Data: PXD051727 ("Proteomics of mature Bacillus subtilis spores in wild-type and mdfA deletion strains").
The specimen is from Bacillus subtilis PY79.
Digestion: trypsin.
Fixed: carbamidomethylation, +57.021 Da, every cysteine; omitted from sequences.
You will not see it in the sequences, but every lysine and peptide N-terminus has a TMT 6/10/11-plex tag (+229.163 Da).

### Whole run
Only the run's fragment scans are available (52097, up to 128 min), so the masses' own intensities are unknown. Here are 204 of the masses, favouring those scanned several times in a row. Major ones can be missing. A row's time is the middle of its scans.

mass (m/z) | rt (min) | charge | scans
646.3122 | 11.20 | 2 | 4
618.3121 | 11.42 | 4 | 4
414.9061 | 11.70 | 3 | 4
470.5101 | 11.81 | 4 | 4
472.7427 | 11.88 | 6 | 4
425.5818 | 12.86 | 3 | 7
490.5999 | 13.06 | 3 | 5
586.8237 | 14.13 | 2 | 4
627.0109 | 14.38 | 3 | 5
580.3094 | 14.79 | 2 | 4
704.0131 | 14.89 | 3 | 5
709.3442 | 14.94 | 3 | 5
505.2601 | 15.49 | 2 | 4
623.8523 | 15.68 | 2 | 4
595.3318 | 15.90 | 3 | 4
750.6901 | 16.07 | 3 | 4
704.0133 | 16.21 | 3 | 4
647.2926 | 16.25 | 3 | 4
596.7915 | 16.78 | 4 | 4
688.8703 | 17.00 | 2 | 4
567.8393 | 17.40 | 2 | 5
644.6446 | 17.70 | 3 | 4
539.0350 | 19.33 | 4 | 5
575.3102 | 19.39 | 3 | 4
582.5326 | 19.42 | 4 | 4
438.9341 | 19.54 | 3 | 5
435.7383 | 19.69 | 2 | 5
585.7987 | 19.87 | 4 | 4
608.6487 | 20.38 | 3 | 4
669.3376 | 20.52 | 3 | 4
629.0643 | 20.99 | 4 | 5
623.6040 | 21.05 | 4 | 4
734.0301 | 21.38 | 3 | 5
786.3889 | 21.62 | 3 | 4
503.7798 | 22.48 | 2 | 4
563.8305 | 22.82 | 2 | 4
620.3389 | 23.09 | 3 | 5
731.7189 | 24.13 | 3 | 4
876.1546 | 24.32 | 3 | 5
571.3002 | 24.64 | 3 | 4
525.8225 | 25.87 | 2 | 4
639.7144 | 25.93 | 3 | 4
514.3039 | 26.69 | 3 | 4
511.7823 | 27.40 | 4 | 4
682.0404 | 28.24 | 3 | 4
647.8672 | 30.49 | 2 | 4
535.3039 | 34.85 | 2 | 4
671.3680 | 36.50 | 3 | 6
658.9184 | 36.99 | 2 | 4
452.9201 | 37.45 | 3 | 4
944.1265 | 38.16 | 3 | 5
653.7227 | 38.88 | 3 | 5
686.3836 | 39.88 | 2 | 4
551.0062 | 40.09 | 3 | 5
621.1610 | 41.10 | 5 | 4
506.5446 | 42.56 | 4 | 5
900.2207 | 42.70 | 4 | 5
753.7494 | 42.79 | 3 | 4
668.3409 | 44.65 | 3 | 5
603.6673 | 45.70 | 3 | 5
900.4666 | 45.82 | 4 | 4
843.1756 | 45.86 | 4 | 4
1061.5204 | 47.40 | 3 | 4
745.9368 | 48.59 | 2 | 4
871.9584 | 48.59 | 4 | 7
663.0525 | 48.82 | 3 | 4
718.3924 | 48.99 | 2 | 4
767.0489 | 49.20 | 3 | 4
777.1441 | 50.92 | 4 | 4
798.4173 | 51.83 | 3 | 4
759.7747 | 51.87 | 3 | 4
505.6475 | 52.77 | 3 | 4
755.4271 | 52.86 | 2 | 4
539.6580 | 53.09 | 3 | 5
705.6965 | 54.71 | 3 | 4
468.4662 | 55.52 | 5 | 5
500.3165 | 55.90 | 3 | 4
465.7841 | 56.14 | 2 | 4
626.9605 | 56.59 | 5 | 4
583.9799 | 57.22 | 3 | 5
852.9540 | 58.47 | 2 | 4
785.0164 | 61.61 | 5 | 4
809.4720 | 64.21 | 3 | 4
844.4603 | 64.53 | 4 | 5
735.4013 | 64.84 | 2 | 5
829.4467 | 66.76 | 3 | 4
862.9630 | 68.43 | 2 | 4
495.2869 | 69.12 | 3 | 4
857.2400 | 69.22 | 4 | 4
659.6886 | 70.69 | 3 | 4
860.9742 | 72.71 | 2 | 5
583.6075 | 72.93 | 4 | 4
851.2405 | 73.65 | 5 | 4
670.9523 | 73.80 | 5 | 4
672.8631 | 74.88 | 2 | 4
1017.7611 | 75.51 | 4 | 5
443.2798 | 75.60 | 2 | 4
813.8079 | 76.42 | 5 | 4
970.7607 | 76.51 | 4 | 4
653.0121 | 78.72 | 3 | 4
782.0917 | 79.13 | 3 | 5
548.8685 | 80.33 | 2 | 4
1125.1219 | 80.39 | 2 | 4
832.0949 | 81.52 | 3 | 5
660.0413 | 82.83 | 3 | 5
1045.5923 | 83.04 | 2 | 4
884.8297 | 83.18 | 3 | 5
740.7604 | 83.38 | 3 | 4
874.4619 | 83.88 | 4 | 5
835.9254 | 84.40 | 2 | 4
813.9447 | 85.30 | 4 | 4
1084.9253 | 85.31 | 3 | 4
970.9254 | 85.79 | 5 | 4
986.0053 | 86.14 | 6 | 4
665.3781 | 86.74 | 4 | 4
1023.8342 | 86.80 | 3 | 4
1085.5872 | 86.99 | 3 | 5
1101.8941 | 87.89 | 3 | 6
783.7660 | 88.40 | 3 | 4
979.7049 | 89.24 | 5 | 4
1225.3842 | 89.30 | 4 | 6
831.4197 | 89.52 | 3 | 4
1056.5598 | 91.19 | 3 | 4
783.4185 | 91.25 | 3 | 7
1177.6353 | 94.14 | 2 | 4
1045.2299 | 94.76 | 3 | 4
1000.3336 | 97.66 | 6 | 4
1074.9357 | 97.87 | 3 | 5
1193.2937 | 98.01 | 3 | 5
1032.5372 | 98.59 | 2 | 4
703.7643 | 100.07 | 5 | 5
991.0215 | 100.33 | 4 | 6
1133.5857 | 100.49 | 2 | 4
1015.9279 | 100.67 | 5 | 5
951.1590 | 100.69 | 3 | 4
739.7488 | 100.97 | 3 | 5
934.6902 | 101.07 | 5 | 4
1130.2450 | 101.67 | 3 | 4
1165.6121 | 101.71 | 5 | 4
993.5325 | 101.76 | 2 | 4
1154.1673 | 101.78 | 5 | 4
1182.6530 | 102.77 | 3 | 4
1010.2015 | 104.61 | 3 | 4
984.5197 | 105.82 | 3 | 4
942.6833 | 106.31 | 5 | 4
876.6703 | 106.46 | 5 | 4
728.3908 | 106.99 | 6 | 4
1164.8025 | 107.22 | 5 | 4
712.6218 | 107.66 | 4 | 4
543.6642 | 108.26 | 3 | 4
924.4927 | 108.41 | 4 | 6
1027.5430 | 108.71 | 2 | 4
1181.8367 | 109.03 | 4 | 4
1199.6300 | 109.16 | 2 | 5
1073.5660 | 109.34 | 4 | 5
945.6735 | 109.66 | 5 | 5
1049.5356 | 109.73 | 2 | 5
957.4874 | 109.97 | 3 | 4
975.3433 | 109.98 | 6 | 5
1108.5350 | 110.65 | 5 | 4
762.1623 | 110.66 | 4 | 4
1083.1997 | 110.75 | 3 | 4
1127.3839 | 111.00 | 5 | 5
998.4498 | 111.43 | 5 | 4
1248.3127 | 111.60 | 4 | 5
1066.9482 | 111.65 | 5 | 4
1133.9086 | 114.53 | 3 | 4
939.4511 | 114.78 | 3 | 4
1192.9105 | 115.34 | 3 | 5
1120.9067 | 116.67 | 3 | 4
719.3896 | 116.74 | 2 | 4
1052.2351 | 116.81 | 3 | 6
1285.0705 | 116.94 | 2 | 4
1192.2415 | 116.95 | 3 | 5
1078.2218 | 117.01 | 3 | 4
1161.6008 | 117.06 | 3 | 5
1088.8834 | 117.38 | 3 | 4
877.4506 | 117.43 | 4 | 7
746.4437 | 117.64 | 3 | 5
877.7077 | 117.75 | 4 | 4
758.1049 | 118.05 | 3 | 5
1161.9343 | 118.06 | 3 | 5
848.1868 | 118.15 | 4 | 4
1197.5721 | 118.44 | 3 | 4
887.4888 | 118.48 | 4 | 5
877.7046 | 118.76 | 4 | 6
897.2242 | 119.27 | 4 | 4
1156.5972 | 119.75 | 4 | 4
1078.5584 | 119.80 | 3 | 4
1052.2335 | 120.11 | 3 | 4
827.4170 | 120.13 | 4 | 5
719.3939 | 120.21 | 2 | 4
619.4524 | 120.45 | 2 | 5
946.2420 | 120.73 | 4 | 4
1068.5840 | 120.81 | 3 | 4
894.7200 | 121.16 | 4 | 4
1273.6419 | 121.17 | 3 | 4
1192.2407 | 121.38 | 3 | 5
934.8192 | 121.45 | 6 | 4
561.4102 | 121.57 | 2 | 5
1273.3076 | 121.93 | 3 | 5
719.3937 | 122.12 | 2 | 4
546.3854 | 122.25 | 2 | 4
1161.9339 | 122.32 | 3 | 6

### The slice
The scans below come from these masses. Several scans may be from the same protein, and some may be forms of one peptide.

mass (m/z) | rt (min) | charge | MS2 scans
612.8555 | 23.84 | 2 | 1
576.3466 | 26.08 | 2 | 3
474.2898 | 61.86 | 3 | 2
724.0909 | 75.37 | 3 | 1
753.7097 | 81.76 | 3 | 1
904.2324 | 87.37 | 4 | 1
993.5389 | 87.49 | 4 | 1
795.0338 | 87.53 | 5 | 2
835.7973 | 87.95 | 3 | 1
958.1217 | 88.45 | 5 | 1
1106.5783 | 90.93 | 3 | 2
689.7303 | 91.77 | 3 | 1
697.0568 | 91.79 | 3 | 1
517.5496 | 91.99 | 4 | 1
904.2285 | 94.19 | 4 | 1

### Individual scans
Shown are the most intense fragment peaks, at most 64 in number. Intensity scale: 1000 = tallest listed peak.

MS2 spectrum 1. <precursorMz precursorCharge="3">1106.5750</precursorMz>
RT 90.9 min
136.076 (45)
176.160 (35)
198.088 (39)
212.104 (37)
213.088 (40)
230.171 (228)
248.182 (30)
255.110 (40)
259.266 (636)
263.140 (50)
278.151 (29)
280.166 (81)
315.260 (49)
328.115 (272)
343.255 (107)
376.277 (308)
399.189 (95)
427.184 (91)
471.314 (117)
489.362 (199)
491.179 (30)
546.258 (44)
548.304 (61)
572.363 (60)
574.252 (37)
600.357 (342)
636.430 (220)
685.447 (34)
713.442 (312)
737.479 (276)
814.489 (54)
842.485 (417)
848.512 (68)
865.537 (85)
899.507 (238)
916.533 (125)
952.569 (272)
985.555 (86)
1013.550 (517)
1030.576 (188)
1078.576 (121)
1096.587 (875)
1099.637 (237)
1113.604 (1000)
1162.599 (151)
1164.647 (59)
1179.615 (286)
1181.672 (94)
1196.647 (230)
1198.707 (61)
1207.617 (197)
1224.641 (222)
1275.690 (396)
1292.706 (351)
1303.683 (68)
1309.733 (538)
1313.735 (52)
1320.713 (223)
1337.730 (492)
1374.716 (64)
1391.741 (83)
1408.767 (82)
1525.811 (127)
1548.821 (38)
Annotated peaks: no assignments
Match: unassigned

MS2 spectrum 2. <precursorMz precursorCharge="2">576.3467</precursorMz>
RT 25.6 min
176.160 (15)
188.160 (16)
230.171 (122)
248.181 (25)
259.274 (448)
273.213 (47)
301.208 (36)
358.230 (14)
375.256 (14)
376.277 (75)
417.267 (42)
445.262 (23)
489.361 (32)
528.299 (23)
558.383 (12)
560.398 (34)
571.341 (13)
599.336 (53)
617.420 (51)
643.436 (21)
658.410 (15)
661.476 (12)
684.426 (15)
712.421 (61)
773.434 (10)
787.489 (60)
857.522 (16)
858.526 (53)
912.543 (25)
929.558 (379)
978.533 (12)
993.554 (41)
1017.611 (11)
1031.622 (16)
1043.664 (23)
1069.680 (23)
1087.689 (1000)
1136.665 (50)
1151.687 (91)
Annotated peaks:
230.171	cleaved tag
1151.687	precursor
376.277	y1
712.421	b6-CH4SO
787.489	y6-CH4SO
599.336	b5-CH4SO
273.213	a1
417.267	a3
301.208	b1
560.398	y3
489.361	y2
445.262	b3
528.299	b4-CH4SO
643.436	y4-CH4SO
358.230	b2
Match: AGSM(+15.99)AIK
Probability: 90%
Source protein: Iron-sulfur cluster carrier protein (salA, P50863)

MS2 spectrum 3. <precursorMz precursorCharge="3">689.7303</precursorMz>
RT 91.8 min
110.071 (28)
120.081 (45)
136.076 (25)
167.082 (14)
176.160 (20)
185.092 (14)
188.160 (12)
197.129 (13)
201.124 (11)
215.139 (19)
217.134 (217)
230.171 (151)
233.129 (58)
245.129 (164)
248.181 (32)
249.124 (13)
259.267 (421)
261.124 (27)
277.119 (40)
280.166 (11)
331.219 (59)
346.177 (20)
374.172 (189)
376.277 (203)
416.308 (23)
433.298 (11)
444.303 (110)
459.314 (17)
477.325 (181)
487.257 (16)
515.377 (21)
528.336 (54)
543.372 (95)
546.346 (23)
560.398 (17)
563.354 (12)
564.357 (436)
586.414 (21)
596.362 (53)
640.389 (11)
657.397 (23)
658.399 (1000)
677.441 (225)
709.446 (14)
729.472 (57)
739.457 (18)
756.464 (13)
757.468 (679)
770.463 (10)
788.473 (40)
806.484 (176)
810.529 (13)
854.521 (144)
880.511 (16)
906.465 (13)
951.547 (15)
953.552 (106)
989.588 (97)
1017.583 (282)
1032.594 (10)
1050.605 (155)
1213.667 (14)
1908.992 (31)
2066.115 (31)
Annotated peaks:
658.399	b4
757.468	b5
564.357	y3
1017.583	b7
677.441	y4
217.134	internal PF-CO
376.277	y1
374.172	internal PFE
477.325	y2
806.484	y5
245.129	internal PF
1050.605	y7
230.171	cleaved tag
854.521	b6
444.303	b2
953.552	y6
989.588	a7
543.372	b3
331.219	b1
233.129	internal PY-CO
729.472	a5
120.081	immonium F
788.473	y5-H2O
277.119	internal FE
261.124	internal PY
136.076	immonium Y
416.308	a2
546.346	y3-H2O
515.377	a3
739.457	b5-H2O
459.314	y2-H2O
487.257	internal PFEI
1213.667	y8
197.129	internal VP
249.124	internal FE-CO
640.389	b4-H2O
201.124	internal IS
1032.594	y7-H2O
Match: TLVDVPYPFEISTK
Probability: 99%
Source protein: Uncharacterized protein YlbN (ylbN, O34445)

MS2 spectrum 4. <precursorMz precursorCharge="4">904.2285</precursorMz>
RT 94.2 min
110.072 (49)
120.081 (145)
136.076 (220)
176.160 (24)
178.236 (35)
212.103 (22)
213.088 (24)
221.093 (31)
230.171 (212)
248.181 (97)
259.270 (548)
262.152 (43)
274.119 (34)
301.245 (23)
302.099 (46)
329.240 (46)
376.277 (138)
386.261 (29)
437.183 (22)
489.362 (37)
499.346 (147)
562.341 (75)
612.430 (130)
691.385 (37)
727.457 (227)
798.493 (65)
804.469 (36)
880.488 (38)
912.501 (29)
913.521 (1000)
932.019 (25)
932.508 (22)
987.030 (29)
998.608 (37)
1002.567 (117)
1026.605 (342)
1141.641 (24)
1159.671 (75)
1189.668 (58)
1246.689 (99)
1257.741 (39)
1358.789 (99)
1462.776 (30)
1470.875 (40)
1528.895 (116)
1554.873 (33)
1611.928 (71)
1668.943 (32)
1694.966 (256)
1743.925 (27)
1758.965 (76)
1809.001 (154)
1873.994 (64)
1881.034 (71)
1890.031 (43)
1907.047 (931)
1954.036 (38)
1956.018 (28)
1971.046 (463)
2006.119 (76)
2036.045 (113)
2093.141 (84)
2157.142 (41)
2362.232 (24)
Annotated peaks:
913.521	b7
1971.046	y16-CH4SO
1026.605	b8
727.457	b5
136.076	immonium Y
230.171	cleaved tag
499.346	b3
120.081	immonium F
376.277	y1
612.430	b4
1002.567	y7
1528.895	y12
1246.689	b10
1358.789	y10
1758.965	y14-CH4SO
562.341	y3
1611.928	y13-CH4SO
798.493	b6
1873.994	y15-CH4SO
1189.668	b9
329.240	b1
302.099	internal DAD
2157.142	y18-CH4SO
1257.741	y9
998.608	a8
691.385	y4
804.469	y5
221.093	internal YG
1462.776	b12-H2O
386.261	b2
1141.641	y8-NH3
213.088	internal PD
301.245	a1
Match: VGLIDADIYGFSVPDM(+15.99)M(+15.99)GITVRPTIEGEK
Probability: 99%
Source protein: Iron-sulfur cluster carrier protein (salA, P50863)

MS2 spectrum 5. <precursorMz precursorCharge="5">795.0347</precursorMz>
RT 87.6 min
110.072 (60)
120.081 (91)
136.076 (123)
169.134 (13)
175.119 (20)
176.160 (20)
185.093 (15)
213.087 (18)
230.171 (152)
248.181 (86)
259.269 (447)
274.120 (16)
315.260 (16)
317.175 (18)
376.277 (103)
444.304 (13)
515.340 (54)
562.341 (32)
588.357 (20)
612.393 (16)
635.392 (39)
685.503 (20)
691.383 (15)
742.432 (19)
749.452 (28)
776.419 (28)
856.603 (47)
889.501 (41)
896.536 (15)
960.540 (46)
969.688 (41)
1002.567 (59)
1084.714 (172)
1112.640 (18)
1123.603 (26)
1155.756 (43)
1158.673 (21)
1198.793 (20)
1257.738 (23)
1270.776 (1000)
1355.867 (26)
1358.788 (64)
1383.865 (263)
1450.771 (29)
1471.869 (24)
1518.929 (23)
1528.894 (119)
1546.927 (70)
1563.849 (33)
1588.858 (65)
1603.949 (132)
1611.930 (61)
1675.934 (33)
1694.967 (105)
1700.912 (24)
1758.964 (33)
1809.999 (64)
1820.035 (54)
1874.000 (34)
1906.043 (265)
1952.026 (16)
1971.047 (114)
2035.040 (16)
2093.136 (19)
Compared with scan 4, the neutral mass is about 357.25 Da heavier. The peaks in common include scan 4's y1, y3, y4, y7, y9, y10 and y12. Shifted by that mass: scan 4's b3 to 856.603 (b4 here), b4 to 969.688 (b5 here), b5 to 1084.714 (b6 here), b6 to 1155.756 (b7 here), b7 to 1270.776 (b8 here).
Annotated peaks:
1270.776	b8
1383.865	b9
1084.714	b6
230.171	cleaved tag
1603.949	b11
136.076	immonium Y
1528.894	y12
1971.047	y16-CH4SO
376.277	y1
120.081	immonium F
1546.927	b10
1358.788	y10
1611.930	y13-CH4SO
1002.567	y7
1820.035	b13-H2O
856.603	b4
1155.756	b7
969.688	b5
1874.000	y15-CH4SO
1758.964	y14-CH4SO
1675.934	y13
562.341	y3
1355.867	a9
1471.869	y11
1518.929	a10
1257.738	y9
1158.673	y8
213.087	internal PD
2035.040	y16
691.383	y4
185.093	internal PD-CO
Match: KVGLIDADIYGFSVPDM(+15.99)M(+15.99)GITVRPTIEGEK
Probability: 99%
Source protein: Iron-sulfur cluster carrier protein (salA, P50863)

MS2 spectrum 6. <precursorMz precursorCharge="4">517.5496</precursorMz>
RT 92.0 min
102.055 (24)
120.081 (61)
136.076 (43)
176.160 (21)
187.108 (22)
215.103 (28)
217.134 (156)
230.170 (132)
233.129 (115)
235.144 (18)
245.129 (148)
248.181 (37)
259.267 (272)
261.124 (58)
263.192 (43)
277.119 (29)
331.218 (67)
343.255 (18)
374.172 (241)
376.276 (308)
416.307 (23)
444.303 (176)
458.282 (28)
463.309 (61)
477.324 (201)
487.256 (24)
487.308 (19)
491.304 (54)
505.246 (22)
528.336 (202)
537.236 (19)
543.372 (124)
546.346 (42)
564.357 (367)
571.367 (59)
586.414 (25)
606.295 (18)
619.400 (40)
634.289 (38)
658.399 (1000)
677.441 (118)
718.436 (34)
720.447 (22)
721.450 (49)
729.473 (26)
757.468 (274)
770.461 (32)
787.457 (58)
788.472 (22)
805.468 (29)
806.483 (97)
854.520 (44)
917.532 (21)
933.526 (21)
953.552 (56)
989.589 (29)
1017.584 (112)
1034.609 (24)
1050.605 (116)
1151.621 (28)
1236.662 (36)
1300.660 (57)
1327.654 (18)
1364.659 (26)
The same neutral mass as scan 3, in a different charge state and at about the same time. Recurring here: scan 3's b7, y1, y2, y3, y4, y5, y6 and y7.
Annotated peaks:
658.399	b4
564.357	y3
376.276	y1
757.468	b5
374.172	internal PFE
477.324	y2
444.303	b2
217.134	internal PF-CO
245.129	internal PF
230.170	cleaved tag
543.372	b3
677.441	y4
1050.605	y7
233.129	internal PY-CO
1017.584	b7
806.483	y5
331.218	b1
120.081	immonium F
261.124	internal PY
953.552	y6
854.520	b6
136.076	immonium Y
546.346	y3-H2O
634.289	internal PYPFE
277.119	internal FE
989.589	a7
215.103	internal VD
729.473	a5
487.256	internal PFEI
102.055	immonium E
416.307	a2
187.108	internal VD-CO
505.246	internal PYPF
788.472	y5-H2O
537.236	internal YPFE
Match: TLVDVPYPFEISTK
Probability: 99%
Source protein: Uncharacterized protein YlbN (ylbN, O34445)

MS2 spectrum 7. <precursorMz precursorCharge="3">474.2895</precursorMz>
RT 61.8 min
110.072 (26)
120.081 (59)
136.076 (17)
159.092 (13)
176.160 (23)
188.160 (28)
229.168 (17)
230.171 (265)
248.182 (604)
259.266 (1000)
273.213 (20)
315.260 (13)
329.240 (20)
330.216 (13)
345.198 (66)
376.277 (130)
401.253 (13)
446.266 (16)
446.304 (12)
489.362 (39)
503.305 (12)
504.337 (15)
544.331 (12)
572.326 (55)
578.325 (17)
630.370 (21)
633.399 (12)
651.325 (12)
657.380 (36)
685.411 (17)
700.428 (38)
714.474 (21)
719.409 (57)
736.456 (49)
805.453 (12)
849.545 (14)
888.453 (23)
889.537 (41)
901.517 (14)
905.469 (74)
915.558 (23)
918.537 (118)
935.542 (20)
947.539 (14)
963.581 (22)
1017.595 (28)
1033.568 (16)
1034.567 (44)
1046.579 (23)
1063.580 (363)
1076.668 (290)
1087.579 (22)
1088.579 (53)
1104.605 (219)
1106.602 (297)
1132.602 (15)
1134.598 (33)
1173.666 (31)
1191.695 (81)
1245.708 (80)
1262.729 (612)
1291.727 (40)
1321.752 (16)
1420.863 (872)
Annotated peaks: no assignments
Match: unassigned

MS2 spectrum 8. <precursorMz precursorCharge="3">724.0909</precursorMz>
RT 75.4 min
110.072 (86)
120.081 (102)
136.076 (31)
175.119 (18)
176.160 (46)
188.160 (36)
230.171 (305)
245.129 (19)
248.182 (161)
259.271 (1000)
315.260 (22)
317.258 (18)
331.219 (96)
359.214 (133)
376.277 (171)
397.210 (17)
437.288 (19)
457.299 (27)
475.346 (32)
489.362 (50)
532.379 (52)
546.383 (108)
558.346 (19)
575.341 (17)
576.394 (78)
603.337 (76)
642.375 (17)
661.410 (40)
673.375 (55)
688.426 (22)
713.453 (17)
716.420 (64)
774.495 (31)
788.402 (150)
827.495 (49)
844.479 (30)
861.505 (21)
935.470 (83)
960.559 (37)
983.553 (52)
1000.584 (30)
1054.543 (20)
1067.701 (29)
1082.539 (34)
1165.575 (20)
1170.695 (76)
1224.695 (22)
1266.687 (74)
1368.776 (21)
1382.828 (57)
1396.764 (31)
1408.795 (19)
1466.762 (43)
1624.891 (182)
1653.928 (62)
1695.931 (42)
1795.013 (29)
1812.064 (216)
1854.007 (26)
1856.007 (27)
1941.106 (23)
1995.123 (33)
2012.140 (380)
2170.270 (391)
Annotated peaks:
2170.270	precursor
230.171	cleaved tag
1812.064	y14
1624.891	b12
376.277	y1
359.214	b1
546.383	y3
120.081	immonium F
331.219	a1
1170.695	y9
603.337	b3
716.420	b4
983.553	b6-NH3
1695.931	b13
661.410	y4
960.559	y7
475.346	y2
774.495	y5
844.479	b5
1000.584	b6
1795.013	b14
688.426	a4
397.210	internal PLGE
575.341	a3
642.375	internal PFLQR
Match: EPFLQRPLGELDAVK
Probability: 99%
Source protein: Iron-sulfur cluster carrier protein (salA, P50863)

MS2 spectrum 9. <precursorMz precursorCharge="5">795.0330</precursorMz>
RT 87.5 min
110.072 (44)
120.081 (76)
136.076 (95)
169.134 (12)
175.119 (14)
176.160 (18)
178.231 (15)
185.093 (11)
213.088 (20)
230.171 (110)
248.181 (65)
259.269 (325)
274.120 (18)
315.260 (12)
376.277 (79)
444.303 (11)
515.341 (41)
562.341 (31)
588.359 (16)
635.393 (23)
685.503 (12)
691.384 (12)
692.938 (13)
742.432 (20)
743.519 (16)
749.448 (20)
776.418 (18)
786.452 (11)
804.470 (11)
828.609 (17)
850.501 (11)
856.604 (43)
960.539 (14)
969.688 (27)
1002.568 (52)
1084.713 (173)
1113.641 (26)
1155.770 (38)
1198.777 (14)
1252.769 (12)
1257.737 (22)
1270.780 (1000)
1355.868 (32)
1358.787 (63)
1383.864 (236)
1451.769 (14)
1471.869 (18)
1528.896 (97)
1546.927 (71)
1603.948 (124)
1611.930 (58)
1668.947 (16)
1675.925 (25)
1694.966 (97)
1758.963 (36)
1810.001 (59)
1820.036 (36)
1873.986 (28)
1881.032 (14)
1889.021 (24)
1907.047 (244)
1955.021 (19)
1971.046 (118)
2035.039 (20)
Same precursor as scan 5 and at about the same time. The peaks in common include that scan's y4, y7, y9, y10, y11, y12, y13 and y16.
Annotated peaks:
1270.780	b8
1383.864	b9
1084.713	b6
1603.948	b11
1971.046	y16-CH4SO
230.171	cleaved tag
1528.896	y12
136.076	immonium Y
376.277	y1
120.081	immonium F
1546.927	b10
1358.787	y10
1611.930	y13-CH4SO
1002.568	y7
856.604	b4
1820.036	b13-H2O
1758.963	y14-CH4SO
1355.868	a9
562.341	y3
1873.986	y15-CH4SO
969.688	b5
1675.925	y13
1257.737	y9
213.088	internal PD
2035.039	y16
1471.869	y11
828.609	a4
743.519	b3
691.384	y4
1252.769	b8-H2O
185.093	internal PD-CO
804.470	y5
786.452	y5-H2O
Match: KVGLIDADIYGFSVPDM(+15.99)M(+15.99)GITVRPTIEGEK
Probability: 99%
Source protein: Iron-sulfur cluster carrier protein (salA, P50863)

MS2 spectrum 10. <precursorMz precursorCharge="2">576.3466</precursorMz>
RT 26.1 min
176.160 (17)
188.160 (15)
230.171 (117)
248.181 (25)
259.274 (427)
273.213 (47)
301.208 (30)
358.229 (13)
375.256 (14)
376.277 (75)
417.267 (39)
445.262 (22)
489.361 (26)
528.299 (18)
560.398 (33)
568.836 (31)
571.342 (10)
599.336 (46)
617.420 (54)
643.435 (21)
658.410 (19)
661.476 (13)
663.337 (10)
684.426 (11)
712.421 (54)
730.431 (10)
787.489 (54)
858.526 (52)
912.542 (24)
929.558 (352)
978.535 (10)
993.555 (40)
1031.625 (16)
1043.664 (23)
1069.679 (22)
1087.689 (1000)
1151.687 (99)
The same precursor as scan 2. Shared peaks include scan 2's b1, b2, b3, y1, y2 and y3.
Annotated peaks:
230.171	cleaved tag
1151.687	precursor
376.277	y1
712.421	b6-CH4SO
787.489	y6-CH4SO
273.213	a1
599.336	b5-CH4SO
417.267	a3
560.398	y3
301.208	b1
489.361	y2
445.262	b3
643.435	y4-CH4SO
528.299	b4-CH4SO
358.229	b2
663.337	b5
Match: AGSM(+15.99)AIK
Probability: 90%
Source protein: Iron-sulfur cluster carrier protein (salA, P50863)

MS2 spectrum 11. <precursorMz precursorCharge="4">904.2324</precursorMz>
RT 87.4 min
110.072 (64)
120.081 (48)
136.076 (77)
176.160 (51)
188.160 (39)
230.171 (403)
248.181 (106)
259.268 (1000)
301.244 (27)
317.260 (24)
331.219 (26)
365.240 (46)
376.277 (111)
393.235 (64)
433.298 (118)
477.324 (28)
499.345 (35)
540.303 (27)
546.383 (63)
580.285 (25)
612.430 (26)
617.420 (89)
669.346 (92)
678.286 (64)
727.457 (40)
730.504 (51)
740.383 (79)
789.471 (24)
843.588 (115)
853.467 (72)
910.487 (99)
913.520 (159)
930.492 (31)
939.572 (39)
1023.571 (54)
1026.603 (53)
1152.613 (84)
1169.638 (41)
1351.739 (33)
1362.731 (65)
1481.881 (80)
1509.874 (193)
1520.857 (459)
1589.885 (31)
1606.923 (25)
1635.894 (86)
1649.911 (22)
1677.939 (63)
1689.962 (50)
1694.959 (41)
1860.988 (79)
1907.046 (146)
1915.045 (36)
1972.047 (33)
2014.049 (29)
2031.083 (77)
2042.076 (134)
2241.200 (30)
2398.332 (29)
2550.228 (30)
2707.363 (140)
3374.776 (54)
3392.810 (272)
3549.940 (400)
Same precursor as scan 4, but 7 min earlier. Shared peaks include scan 4's b3, b4, b5, b7, b8 and y1.
Annotated peaks:
230.171	cleaved tag
913.520	b7
376.277	y1
136.076	immonium Y
1026.603	b8
120.081	immonium F
727.457	b5
499.345	b3
301.244	a1
612.430	b4
Match: VGLIDADIYGFSVPDM(+15.99)M(+15.99)GITVRPTIEGEK
Probability: 60%
Source protein: Iron-sulfur cluster carrier protein (salA, P50863), if the peptide is right
Probably mixed in: YFEALGLEKPM(+15.99)PEDGYRGEDIIAIGK [z=4] - y2 433.298, b2 540.303, y3 546.383, y4 617.420, b3 669.346, y5 730.504, b4 740.383, y6 843.588, b5 853.467, b6 910.487, b7 1023.571, b8 1152.613, b9 1509.874, y12 1520.857, b10 1606.923, y13 1635.894

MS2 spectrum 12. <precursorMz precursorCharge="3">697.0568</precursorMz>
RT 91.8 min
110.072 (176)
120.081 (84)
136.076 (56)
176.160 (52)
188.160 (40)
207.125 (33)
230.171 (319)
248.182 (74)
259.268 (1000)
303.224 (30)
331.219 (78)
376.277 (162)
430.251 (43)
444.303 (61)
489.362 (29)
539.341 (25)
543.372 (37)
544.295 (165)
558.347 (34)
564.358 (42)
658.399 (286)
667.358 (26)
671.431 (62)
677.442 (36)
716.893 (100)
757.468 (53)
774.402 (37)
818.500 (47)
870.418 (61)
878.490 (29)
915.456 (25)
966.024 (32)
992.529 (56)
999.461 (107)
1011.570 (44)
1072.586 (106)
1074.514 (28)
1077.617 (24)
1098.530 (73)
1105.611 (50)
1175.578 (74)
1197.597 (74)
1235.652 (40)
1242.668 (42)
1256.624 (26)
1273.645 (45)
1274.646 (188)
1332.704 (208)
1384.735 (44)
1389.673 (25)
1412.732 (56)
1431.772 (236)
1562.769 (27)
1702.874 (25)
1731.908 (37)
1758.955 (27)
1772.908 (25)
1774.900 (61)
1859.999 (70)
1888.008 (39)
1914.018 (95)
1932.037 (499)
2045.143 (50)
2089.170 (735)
Against scan 6, the neutral mass is about 21.98 Da heavier. Recurring here: scan 6's b1, b2, b3, b4, b5, y1, y3 and y4. Shifted by that mass: scan 6's y7 to 1072.586.
Annotated peaks:
2089.170	precursor
230.171	cleaved tag
658.399	b4
1431.772	y10
1332.704	y9
376.277	y1
1072.586	y7
120.081	immonium F
331.219	b1
444.303	b2
136.076	immonium Y
1412.732	b10
757.468	b5
1384.735	a10
564.358	y3
1235.652	y8
543.372	b3
677.442	y4
303.224	a1
1758.955	y13
Match: TLVDVPYPFEISTK with a sodium ion in place of a proton (+21.982 Da) (unlocalised)
Probability: 90%
Source protein: Uncharacterized protein YlbN (ylbN, O34445)

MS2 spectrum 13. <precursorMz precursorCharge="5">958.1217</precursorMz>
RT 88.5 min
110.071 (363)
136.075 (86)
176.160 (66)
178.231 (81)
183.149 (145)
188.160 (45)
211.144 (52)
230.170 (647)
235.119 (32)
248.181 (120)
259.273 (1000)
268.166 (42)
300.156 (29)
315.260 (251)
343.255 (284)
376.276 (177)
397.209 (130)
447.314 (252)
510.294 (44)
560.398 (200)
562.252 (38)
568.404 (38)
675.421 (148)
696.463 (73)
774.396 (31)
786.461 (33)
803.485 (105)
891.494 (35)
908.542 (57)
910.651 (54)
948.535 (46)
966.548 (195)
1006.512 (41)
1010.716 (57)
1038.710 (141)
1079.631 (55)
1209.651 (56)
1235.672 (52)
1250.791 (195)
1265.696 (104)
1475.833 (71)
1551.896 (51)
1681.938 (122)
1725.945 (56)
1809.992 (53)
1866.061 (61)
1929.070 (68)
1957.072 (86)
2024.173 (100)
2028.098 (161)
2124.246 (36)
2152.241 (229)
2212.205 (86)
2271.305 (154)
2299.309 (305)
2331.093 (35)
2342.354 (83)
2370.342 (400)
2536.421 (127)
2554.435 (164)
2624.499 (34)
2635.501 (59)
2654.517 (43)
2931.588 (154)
Annotated peaks:
230.170	cleaved tag
2370.342	b14
110.071	immonium H
2299.309	b13
343.255	b1
447.314	y2
315.260	a1
2152.241	b12
560.398	y3
1250.791	b7
966.548	y6
376.276	y1
2554.435	b16
2271.305	a13
2931.588	b19
675.421	y4
183.149	internal PL-CO
1038.710	b5
397.209	internal PIGE
2536.421	b16-H2O
803.485	y5
1265.696	y9
2024.173	b11
136.075	immonium Y
2342.354	a14
696.463	internal PLKQ
1475.833	y11
2635.501	b17-H2O
1010.716	a5
908.542	internal PLKQPD
1079.631	y7
910.651	b4
211.144	internal PL
1551.896	b9
948.535	y6-H2O
510.294	internal PIGEI
268.166	internal PIG
568.404	internal PLK
562.252	internal PSVYD
2124.246	a12
786.461	y5-NH3
235.119	internal HP
774.396	internal DWDK
300.156	internal IGE
Match: IPLKQPDWDKDQFAPSVYDENHPIGEIYQDIAK
Probability: 90%
Source protein: Iron-sulfur cluster carrier protein (salA, P50863)

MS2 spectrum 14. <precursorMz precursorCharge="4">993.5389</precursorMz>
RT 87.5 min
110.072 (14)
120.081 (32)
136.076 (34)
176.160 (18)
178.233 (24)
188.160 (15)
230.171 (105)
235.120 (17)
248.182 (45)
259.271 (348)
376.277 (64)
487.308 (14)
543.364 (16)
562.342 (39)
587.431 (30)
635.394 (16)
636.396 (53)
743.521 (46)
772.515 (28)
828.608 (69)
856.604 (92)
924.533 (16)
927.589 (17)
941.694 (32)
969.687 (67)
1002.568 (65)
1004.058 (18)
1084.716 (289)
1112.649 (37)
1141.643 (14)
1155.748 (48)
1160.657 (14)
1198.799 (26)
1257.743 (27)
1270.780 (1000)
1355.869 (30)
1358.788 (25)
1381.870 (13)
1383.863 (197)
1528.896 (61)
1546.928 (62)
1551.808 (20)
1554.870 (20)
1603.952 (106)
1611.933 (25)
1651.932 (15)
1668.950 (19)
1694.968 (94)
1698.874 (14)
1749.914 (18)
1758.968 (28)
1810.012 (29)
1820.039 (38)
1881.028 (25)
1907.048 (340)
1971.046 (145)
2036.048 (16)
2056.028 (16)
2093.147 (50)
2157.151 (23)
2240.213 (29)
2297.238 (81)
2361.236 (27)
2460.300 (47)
Same neutral mass as scan 9, in a different charge state and at about the same time. Shared peaks include that scan's b10, b11, y1, y3, y7, y9, y10 and y12.
Annotated peaks:
1270.780	b8
1084.716	b6
1383.863	b9
1971.046	y16-CH4SO
1603.952	b11
230.171	cleaved tag
856.604	b4
828.608	a4
969.687	b5
1002.568	y7
376.277	y1
1546.928	b10
1528.896	y12
1155.748	b7
743.521	b3
562.342	y3
1820.039	b13-H2O
136.076	immonium Y
941.694	a5
120.081	immonium F
1355.869	a9
587.431	b1
1758.968	y14-CH4SO
1257.743	y9
2361.236	y20-CH4SO
1358.788	y10
1611.933	y13-CH4SO
2157.151	y18-CH4SO
1141.643	y8-NH3
487.308	y2-H2O
Match: KVGLIDADIYGFSVPDM(+15.99)M(+15.99)GITVRPTIEGEK
Probability: 99%
Source protein: Iron-sulfur cluster carrier protein (salA, P50863)

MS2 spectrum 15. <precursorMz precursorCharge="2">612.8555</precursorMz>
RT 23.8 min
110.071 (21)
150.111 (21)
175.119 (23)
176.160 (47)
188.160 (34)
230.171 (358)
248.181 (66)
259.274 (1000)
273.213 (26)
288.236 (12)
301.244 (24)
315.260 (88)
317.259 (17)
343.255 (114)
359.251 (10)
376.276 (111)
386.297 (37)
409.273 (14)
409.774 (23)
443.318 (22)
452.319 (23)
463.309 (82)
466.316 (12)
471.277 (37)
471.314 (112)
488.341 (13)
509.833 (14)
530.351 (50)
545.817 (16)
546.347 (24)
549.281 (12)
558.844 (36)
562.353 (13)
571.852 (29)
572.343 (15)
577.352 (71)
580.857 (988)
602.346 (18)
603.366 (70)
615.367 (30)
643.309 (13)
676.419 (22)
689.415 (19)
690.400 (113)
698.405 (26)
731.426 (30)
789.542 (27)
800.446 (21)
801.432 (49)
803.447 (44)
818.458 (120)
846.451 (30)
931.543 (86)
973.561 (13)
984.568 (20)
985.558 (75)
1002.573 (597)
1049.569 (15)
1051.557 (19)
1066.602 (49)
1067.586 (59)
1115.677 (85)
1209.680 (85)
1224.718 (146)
Annotated peaks:
580.857	precursor-CH4SO++
230.171	cleaved tag
818.458	y6-CH4SO
343.255	b1
690.400	y5-CH4SO
471.314	b2
376.276	y1
315.260	a1
463.309	y2
603.366	y4-CH4SO
530.351	a3
615.367	b4
698.405	b5-CH4SO
546.347	y3-CH4SO
443.318	a2
359.251	y1-NH3
Match: LQSGM(+15.99)SK
Probability: 75%
Source protein: Oxygen-independent coproporphyrinogen-III oxidase-like protein HemZ (hemZ, Q796V8), if the peptide is right

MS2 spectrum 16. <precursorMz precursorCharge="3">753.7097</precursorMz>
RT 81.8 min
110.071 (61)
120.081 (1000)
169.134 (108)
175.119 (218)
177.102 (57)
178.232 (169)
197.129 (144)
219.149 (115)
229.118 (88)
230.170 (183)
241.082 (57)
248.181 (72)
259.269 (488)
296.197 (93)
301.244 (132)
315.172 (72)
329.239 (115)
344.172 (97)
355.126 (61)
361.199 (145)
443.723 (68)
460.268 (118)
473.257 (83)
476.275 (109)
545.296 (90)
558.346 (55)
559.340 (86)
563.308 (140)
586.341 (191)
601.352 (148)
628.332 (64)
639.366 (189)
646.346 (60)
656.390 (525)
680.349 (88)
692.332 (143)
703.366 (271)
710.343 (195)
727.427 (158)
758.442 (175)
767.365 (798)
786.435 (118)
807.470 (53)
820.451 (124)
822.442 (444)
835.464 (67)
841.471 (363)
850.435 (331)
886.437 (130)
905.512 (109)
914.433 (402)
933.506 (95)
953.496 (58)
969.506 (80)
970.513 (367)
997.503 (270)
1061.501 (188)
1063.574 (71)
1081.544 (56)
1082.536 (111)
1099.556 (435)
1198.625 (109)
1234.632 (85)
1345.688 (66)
Annotated peaks:
120.081	immonium F
767.365	b5
656.390	y5
1099.556	y9
914.433	b6
970.513	y8
841.471	y7
850.435	b6-CH4SO
703.366	b5-CH4SO
997.503	b7-CH4SO
175.119	y1
710.343	b4
639.366	y5-NH3
1061.501	b7
230.170	cleaved tag
727.427	y6
361.199	y2
197.129	internal PV
692.332	b4-H2O
563.308	b3
301.244	a1
886.437	a6
460.268	y3
329.239	b1
1082.536	y9-NH3
1198.625	y10
476.275	b2
169.134	internal PV-CO
344.172	y2-NH3
296.197	internal PVV
545.296	b3-H2O
229.118	internal VE
559.340	y4
1345.688	y11
646.346	b4-CH4SO
1081.544	y9-H2O
Match: VM(+15.99)SM(+15.99)GFFVEENAPVVWR
Probability: 99%
Source protein: Iron-sulfur cluster carrier protein (salA, P50863)

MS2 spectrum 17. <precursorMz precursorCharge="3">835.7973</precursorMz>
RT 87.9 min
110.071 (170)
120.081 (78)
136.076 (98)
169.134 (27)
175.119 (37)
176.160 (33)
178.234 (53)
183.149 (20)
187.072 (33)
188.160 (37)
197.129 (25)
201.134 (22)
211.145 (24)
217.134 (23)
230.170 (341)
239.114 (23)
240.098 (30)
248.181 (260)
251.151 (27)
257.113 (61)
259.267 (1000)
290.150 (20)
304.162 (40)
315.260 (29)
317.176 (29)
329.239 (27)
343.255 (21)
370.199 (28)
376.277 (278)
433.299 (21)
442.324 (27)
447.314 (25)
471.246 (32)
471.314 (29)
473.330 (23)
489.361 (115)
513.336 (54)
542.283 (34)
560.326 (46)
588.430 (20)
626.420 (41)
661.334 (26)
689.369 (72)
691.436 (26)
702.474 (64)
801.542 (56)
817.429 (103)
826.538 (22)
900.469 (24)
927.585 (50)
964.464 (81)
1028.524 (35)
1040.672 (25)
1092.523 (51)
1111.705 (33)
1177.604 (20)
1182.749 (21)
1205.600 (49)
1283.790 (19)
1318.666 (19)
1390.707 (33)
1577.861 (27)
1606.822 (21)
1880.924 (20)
Annotated peaks:
230.170	cleaved tag
376.277	y1
489.361	y2
817.429	b6
964.464	b7
689.369	b5
702.474	y4
801.542	y5
513.336	y7-H2O++
1092.523	b8
1205.600	b9
560.326	b4
1028.524	b8-CH4SO
900.469	b7-CH4SO
588.430	y3
Match: TGTAEQM(+15.99)QIQQEIVNVLK via the M+1 peak
Probability: 90%
Source protein: Iron-sulfur cluster carrier protein (salA, P50863)

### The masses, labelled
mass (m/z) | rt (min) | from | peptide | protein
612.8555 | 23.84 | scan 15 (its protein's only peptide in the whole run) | LQSGM(+15.99)SK (uncertain) | hemZ, if the peptide is right (rests on one peptide)
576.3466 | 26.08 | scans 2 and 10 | AGSM(+15.99)AIK | salA
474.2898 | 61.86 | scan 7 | unassigned | -
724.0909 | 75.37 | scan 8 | EPFLQRPLGELDAVK | salA
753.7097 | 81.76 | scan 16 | VM(+15.99)SM(+15.99)GFFVEENAPVVWR | salA
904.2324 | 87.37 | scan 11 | VGLIDADIYGFSVPDM(+15.99)M(+15.99)GITVRPTIEGEK (uncertain) | salA, if the peptide is right
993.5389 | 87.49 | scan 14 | KVGLIDADIYGFSVPDM(+15.99)M(+15.99)GITVRPTIEGEK | salA
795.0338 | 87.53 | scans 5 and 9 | KVGLIDADIYGFSVPDM(+15.99)M(+15.99)GITVRPTIEGEK | salA
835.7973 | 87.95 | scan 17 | TGTAEQM(+15.99)QIQQEIVNVLK via the M+1 peak | salA
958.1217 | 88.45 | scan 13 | IPLKQPDWDKDQFAPSVYDENHPIGEIYQDIAK | salA
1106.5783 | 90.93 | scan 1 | unassigned | -
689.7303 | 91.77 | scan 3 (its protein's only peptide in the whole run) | TLVDVPYPFEISTK | ylbN (rests on one peptide)
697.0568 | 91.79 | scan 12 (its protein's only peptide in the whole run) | TLVDVPYPFEISTK, carrying a sodium ion in place of a proton (+21.982 Da) at an undetermined site | ylbN (rests on one peptide)
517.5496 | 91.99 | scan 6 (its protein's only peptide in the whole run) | TLVDVPYPFEISTK | ylbN (rests on one peptide)
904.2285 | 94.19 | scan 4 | VGLIDADIYGFSVPDM(+15.99)M(+15.99)GITVRPTIEGEK | salA

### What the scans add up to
- Scans 2, 4, 5, 8, 9, 10, 13, 14, 16 and 17: 7 peptides of Iron-sulfur cluster carrier protein (salA, P50863). These scans cover residues 16-30, 50-67, 137-166, 177-193, 257-263 and 310-342 of its 352 residues. Scan 11 may belong here too.